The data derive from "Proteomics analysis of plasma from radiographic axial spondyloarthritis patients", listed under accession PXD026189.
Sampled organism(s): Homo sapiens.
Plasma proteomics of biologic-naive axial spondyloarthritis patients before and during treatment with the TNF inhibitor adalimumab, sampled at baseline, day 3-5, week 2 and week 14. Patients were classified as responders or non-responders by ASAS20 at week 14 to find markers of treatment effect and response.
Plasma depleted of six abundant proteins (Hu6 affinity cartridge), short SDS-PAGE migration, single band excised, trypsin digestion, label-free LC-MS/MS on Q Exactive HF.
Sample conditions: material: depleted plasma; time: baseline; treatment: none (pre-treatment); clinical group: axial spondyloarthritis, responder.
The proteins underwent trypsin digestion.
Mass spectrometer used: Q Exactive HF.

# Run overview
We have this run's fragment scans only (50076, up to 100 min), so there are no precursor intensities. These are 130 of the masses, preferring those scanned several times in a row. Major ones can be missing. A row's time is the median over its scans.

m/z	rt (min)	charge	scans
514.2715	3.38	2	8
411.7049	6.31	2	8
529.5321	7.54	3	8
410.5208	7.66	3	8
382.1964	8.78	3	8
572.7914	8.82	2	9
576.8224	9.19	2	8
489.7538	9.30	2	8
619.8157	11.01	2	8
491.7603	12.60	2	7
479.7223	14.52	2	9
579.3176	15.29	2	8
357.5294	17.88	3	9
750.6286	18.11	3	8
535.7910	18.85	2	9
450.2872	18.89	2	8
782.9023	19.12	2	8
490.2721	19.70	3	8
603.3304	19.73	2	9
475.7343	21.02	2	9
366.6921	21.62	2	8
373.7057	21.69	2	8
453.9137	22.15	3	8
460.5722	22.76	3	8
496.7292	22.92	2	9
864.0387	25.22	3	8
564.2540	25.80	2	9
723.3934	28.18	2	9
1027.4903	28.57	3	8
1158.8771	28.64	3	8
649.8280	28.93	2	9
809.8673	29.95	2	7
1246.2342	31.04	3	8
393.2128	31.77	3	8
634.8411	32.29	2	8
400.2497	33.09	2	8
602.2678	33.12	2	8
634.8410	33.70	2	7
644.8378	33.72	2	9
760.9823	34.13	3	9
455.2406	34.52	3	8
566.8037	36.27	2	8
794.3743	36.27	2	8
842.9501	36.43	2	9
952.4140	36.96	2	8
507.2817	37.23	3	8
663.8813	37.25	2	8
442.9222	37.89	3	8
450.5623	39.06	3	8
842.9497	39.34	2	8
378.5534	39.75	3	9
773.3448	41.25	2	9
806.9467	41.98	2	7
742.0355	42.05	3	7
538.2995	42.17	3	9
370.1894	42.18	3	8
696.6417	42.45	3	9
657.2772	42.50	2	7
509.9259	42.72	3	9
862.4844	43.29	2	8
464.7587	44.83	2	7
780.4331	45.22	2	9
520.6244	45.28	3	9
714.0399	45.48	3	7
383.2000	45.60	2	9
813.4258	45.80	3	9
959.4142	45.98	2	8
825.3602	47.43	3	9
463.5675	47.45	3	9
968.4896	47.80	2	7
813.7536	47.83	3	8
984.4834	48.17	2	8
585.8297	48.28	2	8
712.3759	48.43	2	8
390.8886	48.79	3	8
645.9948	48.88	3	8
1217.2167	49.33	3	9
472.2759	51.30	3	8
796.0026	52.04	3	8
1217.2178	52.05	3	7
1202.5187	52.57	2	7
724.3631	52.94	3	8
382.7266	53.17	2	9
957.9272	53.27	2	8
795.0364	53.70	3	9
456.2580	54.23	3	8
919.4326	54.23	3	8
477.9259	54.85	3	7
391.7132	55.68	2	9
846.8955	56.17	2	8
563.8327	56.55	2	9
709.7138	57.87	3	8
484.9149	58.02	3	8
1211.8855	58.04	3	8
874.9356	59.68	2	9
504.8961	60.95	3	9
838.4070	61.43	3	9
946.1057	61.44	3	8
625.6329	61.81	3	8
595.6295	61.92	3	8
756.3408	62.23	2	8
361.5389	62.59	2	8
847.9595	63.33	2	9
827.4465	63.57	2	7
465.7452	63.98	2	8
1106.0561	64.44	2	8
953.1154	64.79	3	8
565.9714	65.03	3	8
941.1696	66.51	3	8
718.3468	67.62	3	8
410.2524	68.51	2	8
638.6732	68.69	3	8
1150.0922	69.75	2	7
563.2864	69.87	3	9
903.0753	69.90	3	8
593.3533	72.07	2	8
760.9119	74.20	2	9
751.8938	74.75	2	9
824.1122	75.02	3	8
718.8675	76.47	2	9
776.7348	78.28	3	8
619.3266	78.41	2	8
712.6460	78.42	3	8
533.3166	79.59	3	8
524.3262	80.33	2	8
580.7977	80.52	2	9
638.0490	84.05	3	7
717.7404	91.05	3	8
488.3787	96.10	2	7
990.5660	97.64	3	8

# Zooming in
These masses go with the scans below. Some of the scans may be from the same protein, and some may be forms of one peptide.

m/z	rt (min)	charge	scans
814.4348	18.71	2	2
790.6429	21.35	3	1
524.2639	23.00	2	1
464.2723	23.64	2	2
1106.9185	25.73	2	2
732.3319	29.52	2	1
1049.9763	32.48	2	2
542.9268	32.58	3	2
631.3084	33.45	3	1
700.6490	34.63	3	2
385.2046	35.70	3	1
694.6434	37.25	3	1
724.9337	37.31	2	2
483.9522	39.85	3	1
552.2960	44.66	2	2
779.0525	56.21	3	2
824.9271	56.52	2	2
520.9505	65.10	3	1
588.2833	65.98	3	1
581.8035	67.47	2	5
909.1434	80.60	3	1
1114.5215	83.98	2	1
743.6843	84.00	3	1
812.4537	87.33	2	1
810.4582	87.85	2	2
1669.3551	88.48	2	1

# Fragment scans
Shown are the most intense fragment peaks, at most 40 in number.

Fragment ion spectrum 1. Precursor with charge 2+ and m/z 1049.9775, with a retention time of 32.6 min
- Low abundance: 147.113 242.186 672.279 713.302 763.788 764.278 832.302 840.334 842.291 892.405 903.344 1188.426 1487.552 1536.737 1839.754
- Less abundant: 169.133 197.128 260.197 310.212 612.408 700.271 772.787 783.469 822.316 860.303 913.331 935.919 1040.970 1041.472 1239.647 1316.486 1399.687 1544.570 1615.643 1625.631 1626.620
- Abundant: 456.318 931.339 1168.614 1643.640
Call: EVSSC[+57.0215]HC[+57.0215]APC[+57.0215]QGNGVPVLK
Assignment confidence: very strong, 99%
Protein: Complement component C8 beta chain (C8B, P07358)
Identified fragments: 147.113 y1; 260.197 y2; 456.318 y4; 612.408 y6; 783.469 y8; 1168.614 y11; 1239.647 y12; 1399.687 y13; 1536.737 y14; 892.405 y16²⁺; 935.919 y17²⁺; 700.271 b6; 860.303 b7; 931.339 b8; 1188.426 b10; 1316.486 b11; 1487.552 b13; 1544.570 b14; 772.787 b14²⁺; 1643.640 b15; 822.316 b15²⁺; 1839.754 b17; 242.186 y2-H2O; 842.291 b7-H2O; 913.331 b8-H2O; 763.788 b14-H2O²⁺; 764.278 b14-NH3²⁺; 1625.631 b15-H2O; 1626.620 b15-NH3; 672.279 a6; 832.302 a7; 903.344 a8; 1615.643 a15; 1040.970 precursor-H2O²⁺; 1041.472 precursor-NH3²⁺; 169.133 internal VP-CO; 197.128 internal VP; 310.212 internal PVL

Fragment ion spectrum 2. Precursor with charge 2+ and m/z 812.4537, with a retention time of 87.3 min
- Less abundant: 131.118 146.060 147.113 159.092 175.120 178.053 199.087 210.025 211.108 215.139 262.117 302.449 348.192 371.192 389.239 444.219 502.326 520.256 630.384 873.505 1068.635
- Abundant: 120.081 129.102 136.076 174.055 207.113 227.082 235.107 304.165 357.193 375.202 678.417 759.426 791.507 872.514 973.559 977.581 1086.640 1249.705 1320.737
Call: LW[+3.9949]AYLTIEQLLEK
Assignment confidence: strong, 90%
Protein: Inter-alpha-trypsin inhibitor heavy chain H3 (ITIH3, Q06033)
Identified fragments: 147.113 y1; 389.239 y3; 502.326 y4; 630.384 y5; 759.426 y6; 872.514 y7; 973.559 y8; 1086.640 y9; 1249.705 y10; 1320.737 y11; 304.165 b2; 375.202 b3; 129.102 y1-H2O; 1068.635 y9-H2O; 357.193 b3-H2O; 520.256 b4-H2O; 207.113 internal AY-CO; 215.139 internal LT; 235.107 internal AY; 262.117 internal W[+3.9949]A; 348.192 internal AYL; 371.192 internal IEQ; 136.076 imm Y; 159.092 imm W

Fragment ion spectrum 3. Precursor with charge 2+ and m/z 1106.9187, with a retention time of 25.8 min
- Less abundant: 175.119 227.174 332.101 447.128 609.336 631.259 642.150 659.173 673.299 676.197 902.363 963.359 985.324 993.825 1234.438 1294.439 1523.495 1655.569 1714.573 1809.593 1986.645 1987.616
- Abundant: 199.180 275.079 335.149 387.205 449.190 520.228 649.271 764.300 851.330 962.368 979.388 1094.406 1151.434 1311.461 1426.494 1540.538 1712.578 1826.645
Call: LLC[+57.0215]NGDNDC[+57.0215]GDQSDEANC[+57.0215]R
Assignment confidence: very strong, 99%
Protein: Complement component C8 beta chain (C8B, P07358)
Identified fragments: 175.119 y1; 335.149 y2; 449.190 y3; 520.228 y4; 649.271 y5; 764.300 y6; 851.330 y7; 979.388 y8; 1094.406 y9; 1151.434 y10; 1311.461 y11; 1426.494 y12; 1540.538 y13; 1655.569 y14; 1712.578 y15; 1826.645 y16; 1986.645 y17; 993.825 y17²⁺; 227.174 b2; 387.205 b3; 673.299 b6; 902.363 b8; 1234.438 b11; 631.259 y5-H2O; 962.368 y8-NH3; 1294.439 y11-NH3; 1523.495 y13-NH3; 1809.593 y16-NH3; 985.324 y17-NH3²⁺; 199.180 a2; 275.079 internal C[+57.0215]N; 332.101 internal C[+57.0215]NG; 447.128 internal C[+57.0215]NGD

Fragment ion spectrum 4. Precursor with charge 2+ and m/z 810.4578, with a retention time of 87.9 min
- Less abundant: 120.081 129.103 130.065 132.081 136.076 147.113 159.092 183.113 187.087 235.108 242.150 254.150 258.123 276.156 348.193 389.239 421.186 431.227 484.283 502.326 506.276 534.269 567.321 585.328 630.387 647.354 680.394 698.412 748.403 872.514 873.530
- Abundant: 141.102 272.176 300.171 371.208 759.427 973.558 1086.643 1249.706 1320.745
Relative to scan 2, the neutral mass is about 3.99 Da lighter. Shared peaks include that scan's y4, y5, y6, y7, y8, y9, y10 and y11. Moved by the same mass: that scan's b2 to 300.171, b3 to 371.208.
Call: LWAYLTIEQLLEK
Assignment confidence: very strong, 99%
Protein: Inter-alpha-trypsin inhibitor heavy chain H3 (ITIH3, Q06033)
Identified fragments: 147.113 y1; 276.156 y2; 389.239 y3; 502.326 y4; 630.387 y5; 759.427 y6; 872.514 y7; 973.558 y8; 1086.643 y9; 1249.706 y10; 1320.745 y11; 300.171 b2; 371.208 b3; 534.269 b4; 647.354 b5; 748.403 b6; 129.103 y1-H2O; 272.176 a2; 506.276 a4; 235.108 internal AY; 242.150 internal QL; 258.123 internal WA; 348.193 internal AYL; 421.186 internal WAY; 136.076 imm Y; 159.092 imm W

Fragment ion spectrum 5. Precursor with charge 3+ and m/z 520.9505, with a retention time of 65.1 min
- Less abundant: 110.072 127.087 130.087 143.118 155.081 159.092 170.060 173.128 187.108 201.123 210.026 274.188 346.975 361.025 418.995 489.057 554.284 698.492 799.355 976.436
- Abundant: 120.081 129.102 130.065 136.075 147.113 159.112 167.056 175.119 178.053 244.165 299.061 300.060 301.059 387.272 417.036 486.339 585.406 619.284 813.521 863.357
Call: RDTM[+15.9949]VEDLVVLVR
Assignment confidence: very strong, 99%
Protein: Complement component C8 beta chain (C8B, P07358)
Identified fragments: 175.119 y1; 274.188 y2; 387.272 y3; 486.339 y4; 585.406 y5; 698.492 y6; 813.521 y7; 619.284 b5; 863.357 b7; 976.436 b8; 799.355 b7-CH4SO

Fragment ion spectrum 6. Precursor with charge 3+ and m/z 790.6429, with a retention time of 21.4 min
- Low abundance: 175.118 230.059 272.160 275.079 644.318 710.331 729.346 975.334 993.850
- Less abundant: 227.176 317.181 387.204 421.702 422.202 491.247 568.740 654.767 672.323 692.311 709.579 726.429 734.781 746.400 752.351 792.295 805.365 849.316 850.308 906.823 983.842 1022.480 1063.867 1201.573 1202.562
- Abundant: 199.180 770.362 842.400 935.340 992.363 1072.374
Against scan 3, this peptide measures about 157.08 Da heavier. The peaks in common include that scan's b2, b3 and y1. Shifted by that mass, divided by the ion's charge: scan 3's y17²⁺ to 1072.374 (y18²⁺ here).
Call: LLC[+57.0215]NGDNDC[+57.0215]GDQ[+0.9840]SDEANC[+57.0215]RR
Assignment confidence: moderate, 75%
Lower-ranked matches: LLC[+57.0215]NGDNDC[+57.0215]GDQSDEAN[+0.9840]C[+57.0215]RR, very weak, 20%
The peaks do not settle the modification site.
Protein: Complement component C8 beta chain (C8B, P07358)
Identified fragments for the leading candidate: 175.118 y1; 491.247 y3; 805.365 y6; 568.740 y9²⁺; 654.767 y11²⁺; 734.781 y12²⁺; 792.295 y13²⁺; 849.316 y14²⁺; 906.823 y15²⁺; 935.340 y16²⁺; 992.363 y17²⁺; 1072.374 y18²⁺; 227.176 b2; 387.204 b3; 983.842 y17-NH3²⁺; 1063.867 y18-NH3²⁺; 199.180 a2; 275.079 internal C[+57.0215]N

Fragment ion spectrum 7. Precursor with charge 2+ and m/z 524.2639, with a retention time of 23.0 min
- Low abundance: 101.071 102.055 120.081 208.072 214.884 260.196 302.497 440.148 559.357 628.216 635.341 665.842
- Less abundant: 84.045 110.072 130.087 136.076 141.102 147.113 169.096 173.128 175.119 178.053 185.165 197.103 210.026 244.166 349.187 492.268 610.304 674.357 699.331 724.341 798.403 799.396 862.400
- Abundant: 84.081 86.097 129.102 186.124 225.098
Call: GKYEM[+15.9949]YLK
Assignment confidence: very strong, 99%
Protein: Inter-alpha-trypsin inhibitor heavy chain H3 (ITIH3, Q06033)
Identified fragments: 147.113 y1; 260.196 y2; 699.331 y5; 862.400 y6; 186.124 b2; 349.187 b3; 129.102 y1-H2O; 130.087 y1-NH3; 635.341 y5-CH4SO; 798.403 y6-CH4SO; 169.096 b2-NH3; 440.148 internal YEM[+15.9949]; 84.045 imm E-H2O; 84.081 imm K-NH3; 86.097 imm L/I; 102.055 imm E; 136.076 imm Y

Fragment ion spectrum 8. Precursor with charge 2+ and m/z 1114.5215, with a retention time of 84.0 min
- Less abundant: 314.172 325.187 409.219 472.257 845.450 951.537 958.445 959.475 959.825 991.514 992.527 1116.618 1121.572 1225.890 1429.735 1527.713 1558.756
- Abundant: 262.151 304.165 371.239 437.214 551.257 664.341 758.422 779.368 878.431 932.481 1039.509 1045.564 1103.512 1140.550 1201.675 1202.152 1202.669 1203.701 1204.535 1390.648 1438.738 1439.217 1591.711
Call: GVFFSVNSWTPDSM[+15.9949]SFIYK
Assignment confidence: strong, 90%
Protein: Phosphatidylinositol-glycan-specific phospholipase D (GPLD1, P80108)
Identified fragments: 1103.512 y9; 1204.535 y10; 1390.648 y11; 1591.711 y13; 304.165 b3; 1039.509 y9-CH4SO; 1527.713 y13-CH4SO

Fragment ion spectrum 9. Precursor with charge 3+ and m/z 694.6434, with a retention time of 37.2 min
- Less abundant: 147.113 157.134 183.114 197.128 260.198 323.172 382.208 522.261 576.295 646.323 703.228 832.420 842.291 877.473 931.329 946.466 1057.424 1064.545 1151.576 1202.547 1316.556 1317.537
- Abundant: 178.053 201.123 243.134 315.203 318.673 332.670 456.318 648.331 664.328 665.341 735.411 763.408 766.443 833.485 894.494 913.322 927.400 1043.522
Call: EVSSC[+57.0215]HC[+57.0215]APC[+57.0215]QGN[-17.0265]GVPVLK
Assignment confidence: very weak, 35%
Protein: Complement component C8 beta chain (C8B, P07358), if the peptide is right
Identified fragments: 147.113 y1; 260.198 y2; 456.318 y4; 766.443 y8; 894.494 y9; 1151.576 y11; 576.295 y11²⁺; 927.400 y17²⁺; 931.329 b8; 877.473 y9-NH3; 842.291 b7-H2O; 913.322 b8-H2O; 201.123 a2

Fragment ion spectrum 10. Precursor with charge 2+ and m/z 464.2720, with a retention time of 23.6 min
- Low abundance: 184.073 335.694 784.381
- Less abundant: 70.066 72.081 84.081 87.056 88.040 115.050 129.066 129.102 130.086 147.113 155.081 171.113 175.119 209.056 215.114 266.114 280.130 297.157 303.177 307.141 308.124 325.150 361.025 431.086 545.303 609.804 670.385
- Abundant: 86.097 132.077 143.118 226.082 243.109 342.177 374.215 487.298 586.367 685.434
Call: NQVVIAAGR
Assignment confidence: very strong, 99%
Protein: Phosphatidylinositol-glycan-specific phospholipase D (GPLD1, P80108)
Identified fragments: 175.119 y1; 303.177 y3; 374.215 y4; 487.298 y5; 586.367 y6; 685.434 y7; 243.109 b2; 342.177 b3; 226.082 b2-NH3; 325.150 b3-NH3; 87.056 a1; 215.114 a2; 129.066 internal AG; 72.081 imm V; 86.097 imm L/I

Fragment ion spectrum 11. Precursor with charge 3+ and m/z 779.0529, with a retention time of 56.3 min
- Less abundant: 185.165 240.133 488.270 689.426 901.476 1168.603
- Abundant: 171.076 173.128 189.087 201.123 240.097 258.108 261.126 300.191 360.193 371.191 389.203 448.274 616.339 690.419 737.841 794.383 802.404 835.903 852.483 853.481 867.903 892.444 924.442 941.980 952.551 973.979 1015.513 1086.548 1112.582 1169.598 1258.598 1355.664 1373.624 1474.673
Call: STSIVIM[+15.9949]LTDGDANVGESRPEK
Assignment confidence: very strong, 99%
Protein: Inter-alpha-trypsin inhibitor heavy chain H3 (ITIH3, Q06033)
Identified fragments: 616.339 y5; 802.404 y7; 901.476 y8; 1015.513 y9; 1086.548 y10; 1258.598 y12; 1373.624 y13; 1474.673 y14; 737.841 y14²⁺; 794.383 y15²⁺; 867.903 y16²⁺; 924.442 y17²⁺; 973.979 y18²⁺; 189.087 b2; 389.203 b4; 488.270 b5; 835.903 y16-CH4SO²⁺; 892.444 y17-CH4SO²⁺; 941.980 y18-CH4SO²⁺; 171.076 b2-H2O; 258.108 b3-H2O; 371.191 b4-H2O; 173.128 internal SI-CO; 201.123 internal SI; 261.126 internal IM[+15.9949]; 300.191 internal SIV; 360.193 internal VIM[+15.9949]

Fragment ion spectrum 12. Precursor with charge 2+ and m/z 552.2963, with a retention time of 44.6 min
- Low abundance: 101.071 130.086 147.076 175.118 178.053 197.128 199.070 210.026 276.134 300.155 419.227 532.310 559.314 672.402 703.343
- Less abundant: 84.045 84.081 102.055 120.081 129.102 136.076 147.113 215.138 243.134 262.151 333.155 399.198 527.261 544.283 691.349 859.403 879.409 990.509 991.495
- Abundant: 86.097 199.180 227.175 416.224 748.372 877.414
Call: ILEGFQPSGR
Assignment confidence: very strong, 99%
Protein: Phosphatidylinositol-glycan-specific phospholipase D (GPLD1, P80108)
Identified fragments: 175.118 y1; 416.224 y4; 544.283 y5; 691.349 y6; 748.372 y7; 877.414 y8; 227.175 b2; 399.198 y4-NH3; 527.261 y5-NH3; 859.403 y8-H2O; 199.180 a2; 215.138 internal LE-CO; 243.134 internal LE; 276.134 internal FQ; 300.155 internal LEG; 333.155 internal GFQ; 84.045 imm E-H2O; 86.097 imm L/I; 101.071 imm Q; 102.055 imm E; 120.081 imm F

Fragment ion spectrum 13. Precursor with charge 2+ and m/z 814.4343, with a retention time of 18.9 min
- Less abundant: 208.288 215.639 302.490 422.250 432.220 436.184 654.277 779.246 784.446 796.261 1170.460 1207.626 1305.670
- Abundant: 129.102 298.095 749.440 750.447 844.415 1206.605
Call: KGHVSFKPSLDQ[+0.9840]QR
Assignment confidence: weak, 50%
Lower-ranked matches: KGHVSFKPSLDQQ[+0.9840]R, weak, 40%
The peaks do not settle the modification site.
Protein: Inter-alpha-trypsin inhibitor heavy chain H3 (ITIH3, Q06033)
Identified fragments for the leading candidate: 432.220 y3; 844.415 y7; 1206.605 y10; 1305.670 y11; 422.250 b4; 784.446 b7

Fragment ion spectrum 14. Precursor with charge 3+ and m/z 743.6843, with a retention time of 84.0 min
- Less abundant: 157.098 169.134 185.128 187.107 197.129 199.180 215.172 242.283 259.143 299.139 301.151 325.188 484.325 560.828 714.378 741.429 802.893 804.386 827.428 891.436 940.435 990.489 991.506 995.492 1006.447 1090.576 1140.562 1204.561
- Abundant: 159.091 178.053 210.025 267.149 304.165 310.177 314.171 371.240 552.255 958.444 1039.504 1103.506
Call: GVFFSVNSWTPDSM[+15.9949]SFIYK selected as M+1
Assignment confidence: strong, 85%
Protein: Phosphatidylinositol-glycan-specific phospholipase D (GPLD1, P80108)
Identified fragments: 310.177 y2; 804.386 y6; 891.436 y7; 1006.447 y8; 1103.506 y9; 552.255 y9²⁺; 1204.561 y10; 157.098 b2; 304.165 b3; 827.428 y7-CH4SO; 1039.504 y9-CH4SO; 1140.562 y10-CH4SO; 301.151 internal SVN; 159.091 imm W

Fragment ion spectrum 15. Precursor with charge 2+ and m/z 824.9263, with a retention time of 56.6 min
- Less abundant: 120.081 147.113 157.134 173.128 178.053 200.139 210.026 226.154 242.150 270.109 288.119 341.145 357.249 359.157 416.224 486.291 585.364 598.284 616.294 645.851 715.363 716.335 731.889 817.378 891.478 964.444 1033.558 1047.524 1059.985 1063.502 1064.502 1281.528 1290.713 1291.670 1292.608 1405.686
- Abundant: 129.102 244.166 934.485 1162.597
Call: ADTAKEVSFDVELPK
Assignment confidence: very strong, 99%
Protein: Inter-alpha-trypsin inhibitor heavy chain H3 (ITIH3, Q06033)
Identified fragments: 147.113 y1; 244.166 y2; 357.249 y3; 486.291 y4; 585.364 y5; 934.485 y8; 1033.558 y9; 1162.597 y10; 645.851 y11²⁺; 731.889 y13²⁺; 288.119 b3; 359.157 b4; 616.294 b6; 715.363 b7; 1064.502 b10; 1292.608 b12; 1405.686 b13; 129.102 y1-H2O; 226.154 y2-H2O; 270.109 b3-H2O; 341.145 b4-H2O; 598.284 b6-H2O; 200.139 internal AK; 120.081 imm F

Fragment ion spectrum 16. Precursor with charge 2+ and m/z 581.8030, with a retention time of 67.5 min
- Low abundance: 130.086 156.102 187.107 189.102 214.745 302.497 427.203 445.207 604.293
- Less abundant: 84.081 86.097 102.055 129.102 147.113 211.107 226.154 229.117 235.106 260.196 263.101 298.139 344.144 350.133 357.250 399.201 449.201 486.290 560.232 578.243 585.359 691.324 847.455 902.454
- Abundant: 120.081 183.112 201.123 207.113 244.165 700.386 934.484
Against scan 15, the neutral mass is about 486.25 Da lighter. Shared peaks include that scan's y1, y2, y3, y4, y5 and y8. Shifted by that mass: that scan's b7 to 229.117 (b2 here), b10 to 578.243 (b5 here).
Call: EVSFDVELPK
Assignment confidence: very strong, 99%
Protein: Inter-alpha-trypsin inhibitor heavy chain H3 (ITIH3, Q06033)
Identified fragments: 147.113 y1; 244.165 y2; 357.250 y3; 486.290 y4; 585.359 y5; 700.386 y6; 847.455 y7; 934.484 y8; 229.117 b2; 578.243 b5; 129.102 y1-H2O; 130.086 y1-NH3; 226.154 y2-H2O; 211.107 b2-H2O; 298.139 b3-H2O; 445.207 b4-H2O; 560.232 b5-H2O; 102.055 a1; 201.123 a2; 187.107 internal VS; 207.113 internal SF-CO; 235.106 internal SF; 263.101 internal FD; 344.144 internal DVE; 350.133 internal SFD; 449.201 internal VSFD; 84.081 imm K-NH3; 86.097 imm L/I; 120.081 imm F

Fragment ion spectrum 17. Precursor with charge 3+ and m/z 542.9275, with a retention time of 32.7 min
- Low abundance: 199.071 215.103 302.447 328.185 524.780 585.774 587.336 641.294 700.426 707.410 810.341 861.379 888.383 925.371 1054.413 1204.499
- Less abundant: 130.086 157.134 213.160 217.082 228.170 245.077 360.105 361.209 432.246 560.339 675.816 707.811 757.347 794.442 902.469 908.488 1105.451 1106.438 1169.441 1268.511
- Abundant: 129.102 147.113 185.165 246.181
Call: LVDEDM[+15.9949]NSFKADVK
Assignment confidence: very strong, 99%
Protein: Inter-alpha-trypsin inhibitor heavy chain H3 (ITIH3, Q06033)
Identified fragments: 147.113 y1; 246.181 y2; 361.209 y3; 432.246 y4; 560.339 y5; 707.410 y6; 794.442 y7; 908.488 y8; 585.774 y10²⁺; 707.811 y12²⁺; 757.347 y13²⁺; 213.160 b2; 328.185 b3; 129.102 y1-H2O; 130.086 y1-NH3; 228.170 y2-H2O; 641.294 y11-H2O²⁺; 675.816 y12-CH4SO²⁺; 185.165 a2; 215.103 internal VD; 217.082 internal DE-CO; 245.077 internal DE; 360.105 internal DED

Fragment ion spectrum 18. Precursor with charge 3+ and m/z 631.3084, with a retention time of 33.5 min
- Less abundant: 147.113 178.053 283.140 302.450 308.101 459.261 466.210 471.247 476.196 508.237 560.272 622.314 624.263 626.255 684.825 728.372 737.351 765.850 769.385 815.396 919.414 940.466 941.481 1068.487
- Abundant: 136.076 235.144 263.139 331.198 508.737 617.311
Call: VYVYNGKETTLGDM[+15.9949]TGK
Assignment confidence: strong, 90%
Protein: Phosphatidylinositol-glycan-specific phospholipase D (GPLD1, P80108)
Identified fragments: 147.113 y1; 624.263 y6; 737.351 y7; 1068.487 y10; 765.850 y14²⁺; 815.396 y15²⁺; 263.139 b2; 235.144 a2; 136.076 imm Y

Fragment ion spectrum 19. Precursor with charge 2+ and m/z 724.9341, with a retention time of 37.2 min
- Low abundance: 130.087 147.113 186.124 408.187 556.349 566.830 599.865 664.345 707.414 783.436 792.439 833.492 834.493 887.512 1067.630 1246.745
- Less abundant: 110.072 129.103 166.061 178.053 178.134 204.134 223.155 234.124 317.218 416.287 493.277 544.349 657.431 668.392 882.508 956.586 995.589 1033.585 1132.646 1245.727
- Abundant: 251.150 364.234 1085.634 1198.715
Call: LHLEGNKLQVLGK
Assignment confidence: very strong, 99%
Protein: Leucine-rich alpha-2-glycoprotein (LRG1, P02750)
Identified fragments: 147.113 y1; 204.134 y2; 317.218 y3; 416.287 y4; 544.349 y5; 657.431 y6; 956.586 y9; 1085.634 y10; 1198.715 y11; 599.865 y11²⁺; 668.392 y12²⁺; 251.150 b2; 364.234 b3; 493.277 b4; 664.345 b6; 792.439 b7; 1033.585 b9; 1132.646 b10; 566.830 b10²⁺; 1245.727 b11; 129.103 y1-H2O; 130.087 y1-NH3; 186.124 y2-H2O; 1067.630 y10-H2O; 887.512 b8-H2O; 223.155 a2; 110.072 imm H

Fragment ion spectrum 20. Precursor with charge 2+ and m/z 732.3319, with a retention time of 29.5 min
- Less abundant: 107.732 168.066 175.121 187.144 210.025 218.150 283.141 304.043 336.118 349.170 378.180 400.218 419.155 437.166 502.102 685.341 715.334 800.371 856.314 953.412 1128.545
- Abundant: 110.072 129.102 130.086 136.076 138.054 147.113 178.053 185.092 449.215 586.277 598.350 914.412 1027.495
Call: GDYTLNN[+0.9840]VHAC[+57.0215]AK
Assignment confidence: strong, 95%
Protein: Complement component C8 beta chain (C8B, P07358)
Identified fragments: 147.113 y1; 218.150 y2; 378.180 y3; 449.215 y4; 586.277 y5; 685.341 y6; 800.371 y7; 914.412 y8; 1027.495 y9; 1128.545 y10; 336.118 b3; 437.166 b4; 129.102 y1-H2O; 130.086 y1-NH3; 419.155 b4-H2O; 110.072 imm H; 136.076 imm Y

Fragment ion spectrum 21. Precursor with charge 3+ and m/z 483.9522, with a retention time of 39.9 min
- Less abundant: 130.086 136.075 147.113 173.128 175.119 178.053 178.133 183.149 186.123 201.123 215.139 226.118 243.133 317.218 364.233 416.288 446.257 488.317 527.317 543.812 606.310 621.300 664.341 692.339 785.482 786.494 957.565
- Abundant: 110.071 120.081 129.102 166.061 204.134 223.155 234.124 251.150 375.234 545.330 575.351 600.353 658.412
Against scan 19, the neutral mass is about 0.98 Da heavier. The peaks in common include that scan's b2, b3, b6, y1, y2, y3 and y4. Moved by the same mass, divided by the ion's charge: that scan's y5 to 545.330, y6 to 658.412, y9 to 957.565, y11²⁺ to 600.353.
Call: LHLEGNKLQ[+0.9840]VLGK
Assignment confidence: very strong, 99%
Protein: Leucine-rich alpha-2-glycoprotein (LRG1, P02750)
Identified fragments: 147.113 y1; 204.134 y2; 317.218 y3; 416.288 y4; 545.330 y5; 658.412 y6; 957.565 y9; 543.812 y10²⁺; 600.353 y11²⁺; 446.257 y12³⁺; 251.150 b2; 364.233 b3; 664.341 b6; 129.102 y1-H2O; 130.086 y1-NH3; 186.123 y2-H2O; 223.155 a2; 215.139 internal LE-CO; 243.133 internal LE; 110.071 imm H

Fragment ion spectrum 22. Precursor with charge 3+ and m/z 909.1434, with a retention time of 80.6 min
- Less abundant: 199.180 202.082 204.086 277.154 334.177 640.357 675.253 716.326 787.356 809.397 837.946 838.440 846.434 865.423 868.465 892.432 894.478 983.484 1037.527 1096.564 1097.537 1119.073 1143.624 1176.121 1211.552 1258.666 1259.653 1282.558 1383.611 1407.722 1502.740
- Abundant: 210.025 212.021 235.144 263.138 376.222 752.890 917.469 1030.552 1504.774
Call: VYLIYGNDLGLPPVDLDLDKEAHR
Assignment confidence: very strong, 99%
Protein: Phosphatidylinositol-glycan-specific phospholipase D (GPLD1, P80108)
Identified fragments: 640.357 y5; 868.465 y7; 983.484 y8; 1096.564 y9; 1407.722 y12; 1504.774 y13; 752.890 y13²⁺; 837.946 y15²⁺; 894.478 y16²⁺; 1037.527 y19²⁺; 1119.073 y20²⁺; 263.138 b2; 376.222 b3; 235.144 a2; 277.154 internal YL; 334.177 internal IYG

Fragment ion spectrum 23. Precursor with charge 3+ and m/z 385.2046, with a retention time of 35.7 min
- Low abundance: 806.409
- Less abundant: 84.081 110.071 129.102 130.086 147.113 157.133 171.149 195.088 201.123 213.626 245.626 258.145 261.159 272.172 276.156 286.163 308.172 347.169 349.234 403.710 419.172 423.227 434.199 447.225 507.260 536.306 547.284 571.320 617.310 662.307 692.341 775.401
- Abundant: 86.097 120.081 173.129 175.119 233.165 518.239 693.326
Call: ALGHLDLSGN[+0.9840]R
Assignment confidence: strong, 90%
Protein: Leucine-rich alpha-2-glycoprotein (LRG1, P02750)
Identified fragments: 175.119 y1; 347.169 y3; 434.199 y4; 547.284 y5; 662.307 y6; 775.401 y7; 157.133 a2; 258.145 internal LSG; 308.172 internal LGH; 86.097 imm L/I; 110.071 imm H

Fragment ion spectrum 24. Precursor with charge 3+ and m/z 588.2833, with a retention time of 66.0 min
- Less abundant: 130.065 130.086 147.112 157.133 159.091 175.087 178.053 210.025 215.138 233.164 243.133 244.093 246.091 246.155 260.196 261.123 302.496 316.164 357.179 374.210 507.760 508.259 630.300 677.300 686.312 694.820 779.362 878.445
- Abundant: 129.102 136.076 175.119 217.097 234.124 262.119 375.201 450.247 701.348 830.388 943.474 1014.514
Call: NFLENMALENHGFAR
Assignment confidence: very strong, 99%
Protein: Inter-alpha-trypsin inhibitor heavy chain H3 (ITIH3, Q06033)
Identified fragments: 175.119 y1; 246.155 y2; 450.247 y4; 701.348 y6; 830.388 y7; 943.474 y8; 1014.514 y9; 507.760 y9²⁺; 630.300 y11²⁺; 694.820 y12²⁺; 262.119 b2; 375.201 b3; 686.312 y12-NH3²⁺; 677.300 b12-NH3²⁺; 234.124 a2; 215.138 internal LE-CO; 243.133 internal LE; 244.093 internal EN; 246.091 internal NM; 357.179 internal LEN

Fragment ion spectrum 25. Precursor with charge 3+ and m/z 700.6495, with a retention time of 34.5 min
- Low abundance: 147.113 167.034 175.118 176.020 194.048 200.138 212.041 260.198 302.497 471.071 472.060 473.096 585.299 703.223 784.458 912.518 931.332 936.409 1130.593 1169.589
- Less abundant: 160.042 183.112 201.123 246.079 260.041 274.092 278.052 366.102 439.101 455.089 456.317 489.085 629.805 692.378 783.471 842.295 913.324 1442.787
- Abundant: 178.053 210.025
Call: EVSSC[+57.0215]HC[+57.0215]APC[+57.0215]Q[+0.9840]GNGVPVLK
Assignment confidence: weak, 45%
Lower-ranked matches: EVSSC[+57.0215]HC[+57.0215]APC[+57.0215]QGN[+0.9840]GVPVLK, weak, 40%
The peaks do not settle the modification site.
Protein: Complement component C8 beta chain (C8B, P07358)
Identified fragments for the leading candidate: 147.113 y1; 260.198 y2; 456.317 y4; 783.471 y8; 912.518 y9; 1169.589 y11; 585.299 y11²⁺; 936.409 y17²⁺; 931.332 b8; 842.295 b7-H2O; 913.324 b8-H2O; 201.123 a2

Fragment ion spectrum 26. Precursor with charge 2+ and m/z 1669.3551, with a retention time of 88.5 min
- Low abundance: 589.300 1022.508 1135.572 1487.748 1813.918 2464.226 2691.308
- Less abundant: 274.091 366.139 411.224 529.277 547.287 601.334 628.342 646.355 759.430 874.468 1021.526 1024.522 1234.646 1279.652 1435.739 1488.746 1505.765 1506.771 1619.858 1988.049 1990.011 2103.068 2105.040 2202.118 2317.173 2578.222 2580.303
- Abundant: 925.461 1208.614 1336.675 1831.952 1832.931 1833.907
Call: FGSALAVLDFNVDGVPDLAVGAPSVGSEQLTYK selected as M+1
Assignment confidence: very strong, 99%
Protein: Phosphatidylinositol-glycan-specific phospholipase D (GPLD1, P80108)
Identified fragments: 411.224 y3; 925.461 y8; 1024.522 y9; 1208.614 y11; 1279.652 y12; 1336.675 y13; 1435.739 y14; 1506.771 y15; 1619.858 y16; 1831.952 y18; 1988.049 y20; 2103.068 y21; 2202.118 y22; 2578.222 y25; 2691.308 y26; 1487.748 y29²⁺; 547.287 b6; 646.355 b7; 759.430 b8; 874.468 b9; 1021.526 b10; 1135.572 b11; 1234.646 b12; 1505.765 b15; 529.277 b6-H2O; 628.342 b7-H2O; 1488.746 b15-NH3; 1813.918 b18-NH3

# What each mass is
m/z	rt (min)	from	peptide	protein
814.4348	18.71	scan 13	KGHVSFKPSLDQ[+0.9840]QR (site uncertain)	ITIH3
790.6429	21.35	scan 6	LLC[+57.0215]NGDNDC[+57.0215]GDQ[+0.9840]SDEANC[+57.0215]RR (site uncertain)	C8B
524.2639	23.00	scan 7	GKYEM[+15.9949]YLK	ITIH3
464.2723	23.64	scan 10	NQVVIAAGR	GPLD1
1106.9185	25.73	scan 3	LLC[+57.0215]NGDNDC[+57.0215]GDQSDEANC[+57.0215]R	C8B
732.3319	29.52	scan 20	GDYTLNN[+0.9840]VHAC[+57.0215]AK	C8B
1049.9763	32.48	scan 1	EVSSC[+57.0215]HC[+57.0215]APC[+57.0215]QGNGVPVLK	C8B
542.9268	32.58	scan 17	LVDEDM[+15.9949]NSFKADVK	ITIH3
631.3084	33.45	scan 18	VYVYNGKETTLGDM[+15.9949]TGK	GPLD1
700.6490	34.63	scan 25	EVSSC[+57.0215]HC[+57.0215]APC[+57.0215]Q[+0.9840]GNGVPVLK (site uncertain)	C8B
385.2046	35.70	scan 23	ALGHLDLSGN[+0.9840]R	LRG1
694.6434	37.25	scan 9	EVSSC[+57.0215]HC[+57.0215]APC[+57.0215]QGN[-17.0265]GVPVLK (only a guess)	C8B, if the peptide is right
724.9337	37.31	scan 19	LHLEGNKLQVLGK	LRG1
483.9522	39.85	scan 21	LHLEGNKLQ[+0.9840]VLGK	LRG1
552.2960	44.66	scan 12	ILEGFQPSGR	GPLD1
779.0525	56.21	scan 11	STSIVIM[+15.9949]LTDGDANVGESRPEK	ITIH3
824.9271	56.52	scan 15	ADTAKEVSFDVELPK	ITIH3
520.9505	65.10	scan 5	RDTM[+15.9949]VEDLVVLVR	C8B
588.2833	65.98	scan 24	NFLENMALENHGFAR	ITIH3
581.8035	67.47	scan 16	EVSFDVELPK	ITIH3
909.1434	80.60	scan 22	VYLIYGNDLGLPPVDLDLDKEAHR	GPLD1
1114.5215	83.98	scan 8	GVFFSVNSWTPDSM[+15.9949]SFIYK	GPLD1
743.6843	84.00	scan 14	GVFFSVNSWTPDSM[+15.9949]SFIYK selected as M+1	GPLD1
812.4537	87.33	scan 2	LW[+3.9949]AYLTIEQLLEK	ITIH3
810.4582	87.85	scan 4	LWAYLTIEQLLEK	ITIH3
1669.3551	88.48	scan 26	FGSALAVLDFNVDGVPDLAVGAPSVGSEQLTYK selected as M+1	GPLD1

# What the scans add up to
- Scans 1, 3, 5, 6, 20 and 25: 5 peptides of Complement component C8 beta chain (C8B, P07358). These scans cover residues 138-157, 368-380, 416-428 and 499-517 of its 591 residues. Scan 9 may belong here too.
- Scans 2, 4, 7, 11, 13, 15, 16, 17 and 24: 8 peptides of Inter-alpha-trypsin inhibitor heavy chain H3 (ITIH3, Q06033). These scans cover residues 71-85, 165-172, 221-234, 386-407, 434-448, 507-520 and 557-569 of its 890 residues.
- Scans 8, 10, 12, 14, 18, 22 and 26: 6 peptides of Phosphatidylinositol-glycan-specific phospholipase D (GPLD1, P80108). These scans cover residues 326-344, 416-482, 758-774 and 813-821 of its 840 residues.
- Scans 19, 21 and 23: 2 peptides of Leucine-rich alpha-2-glycoprotein (LRG1, P02750). These scans cover residues 165-175 and 217-229 of its 347 residues.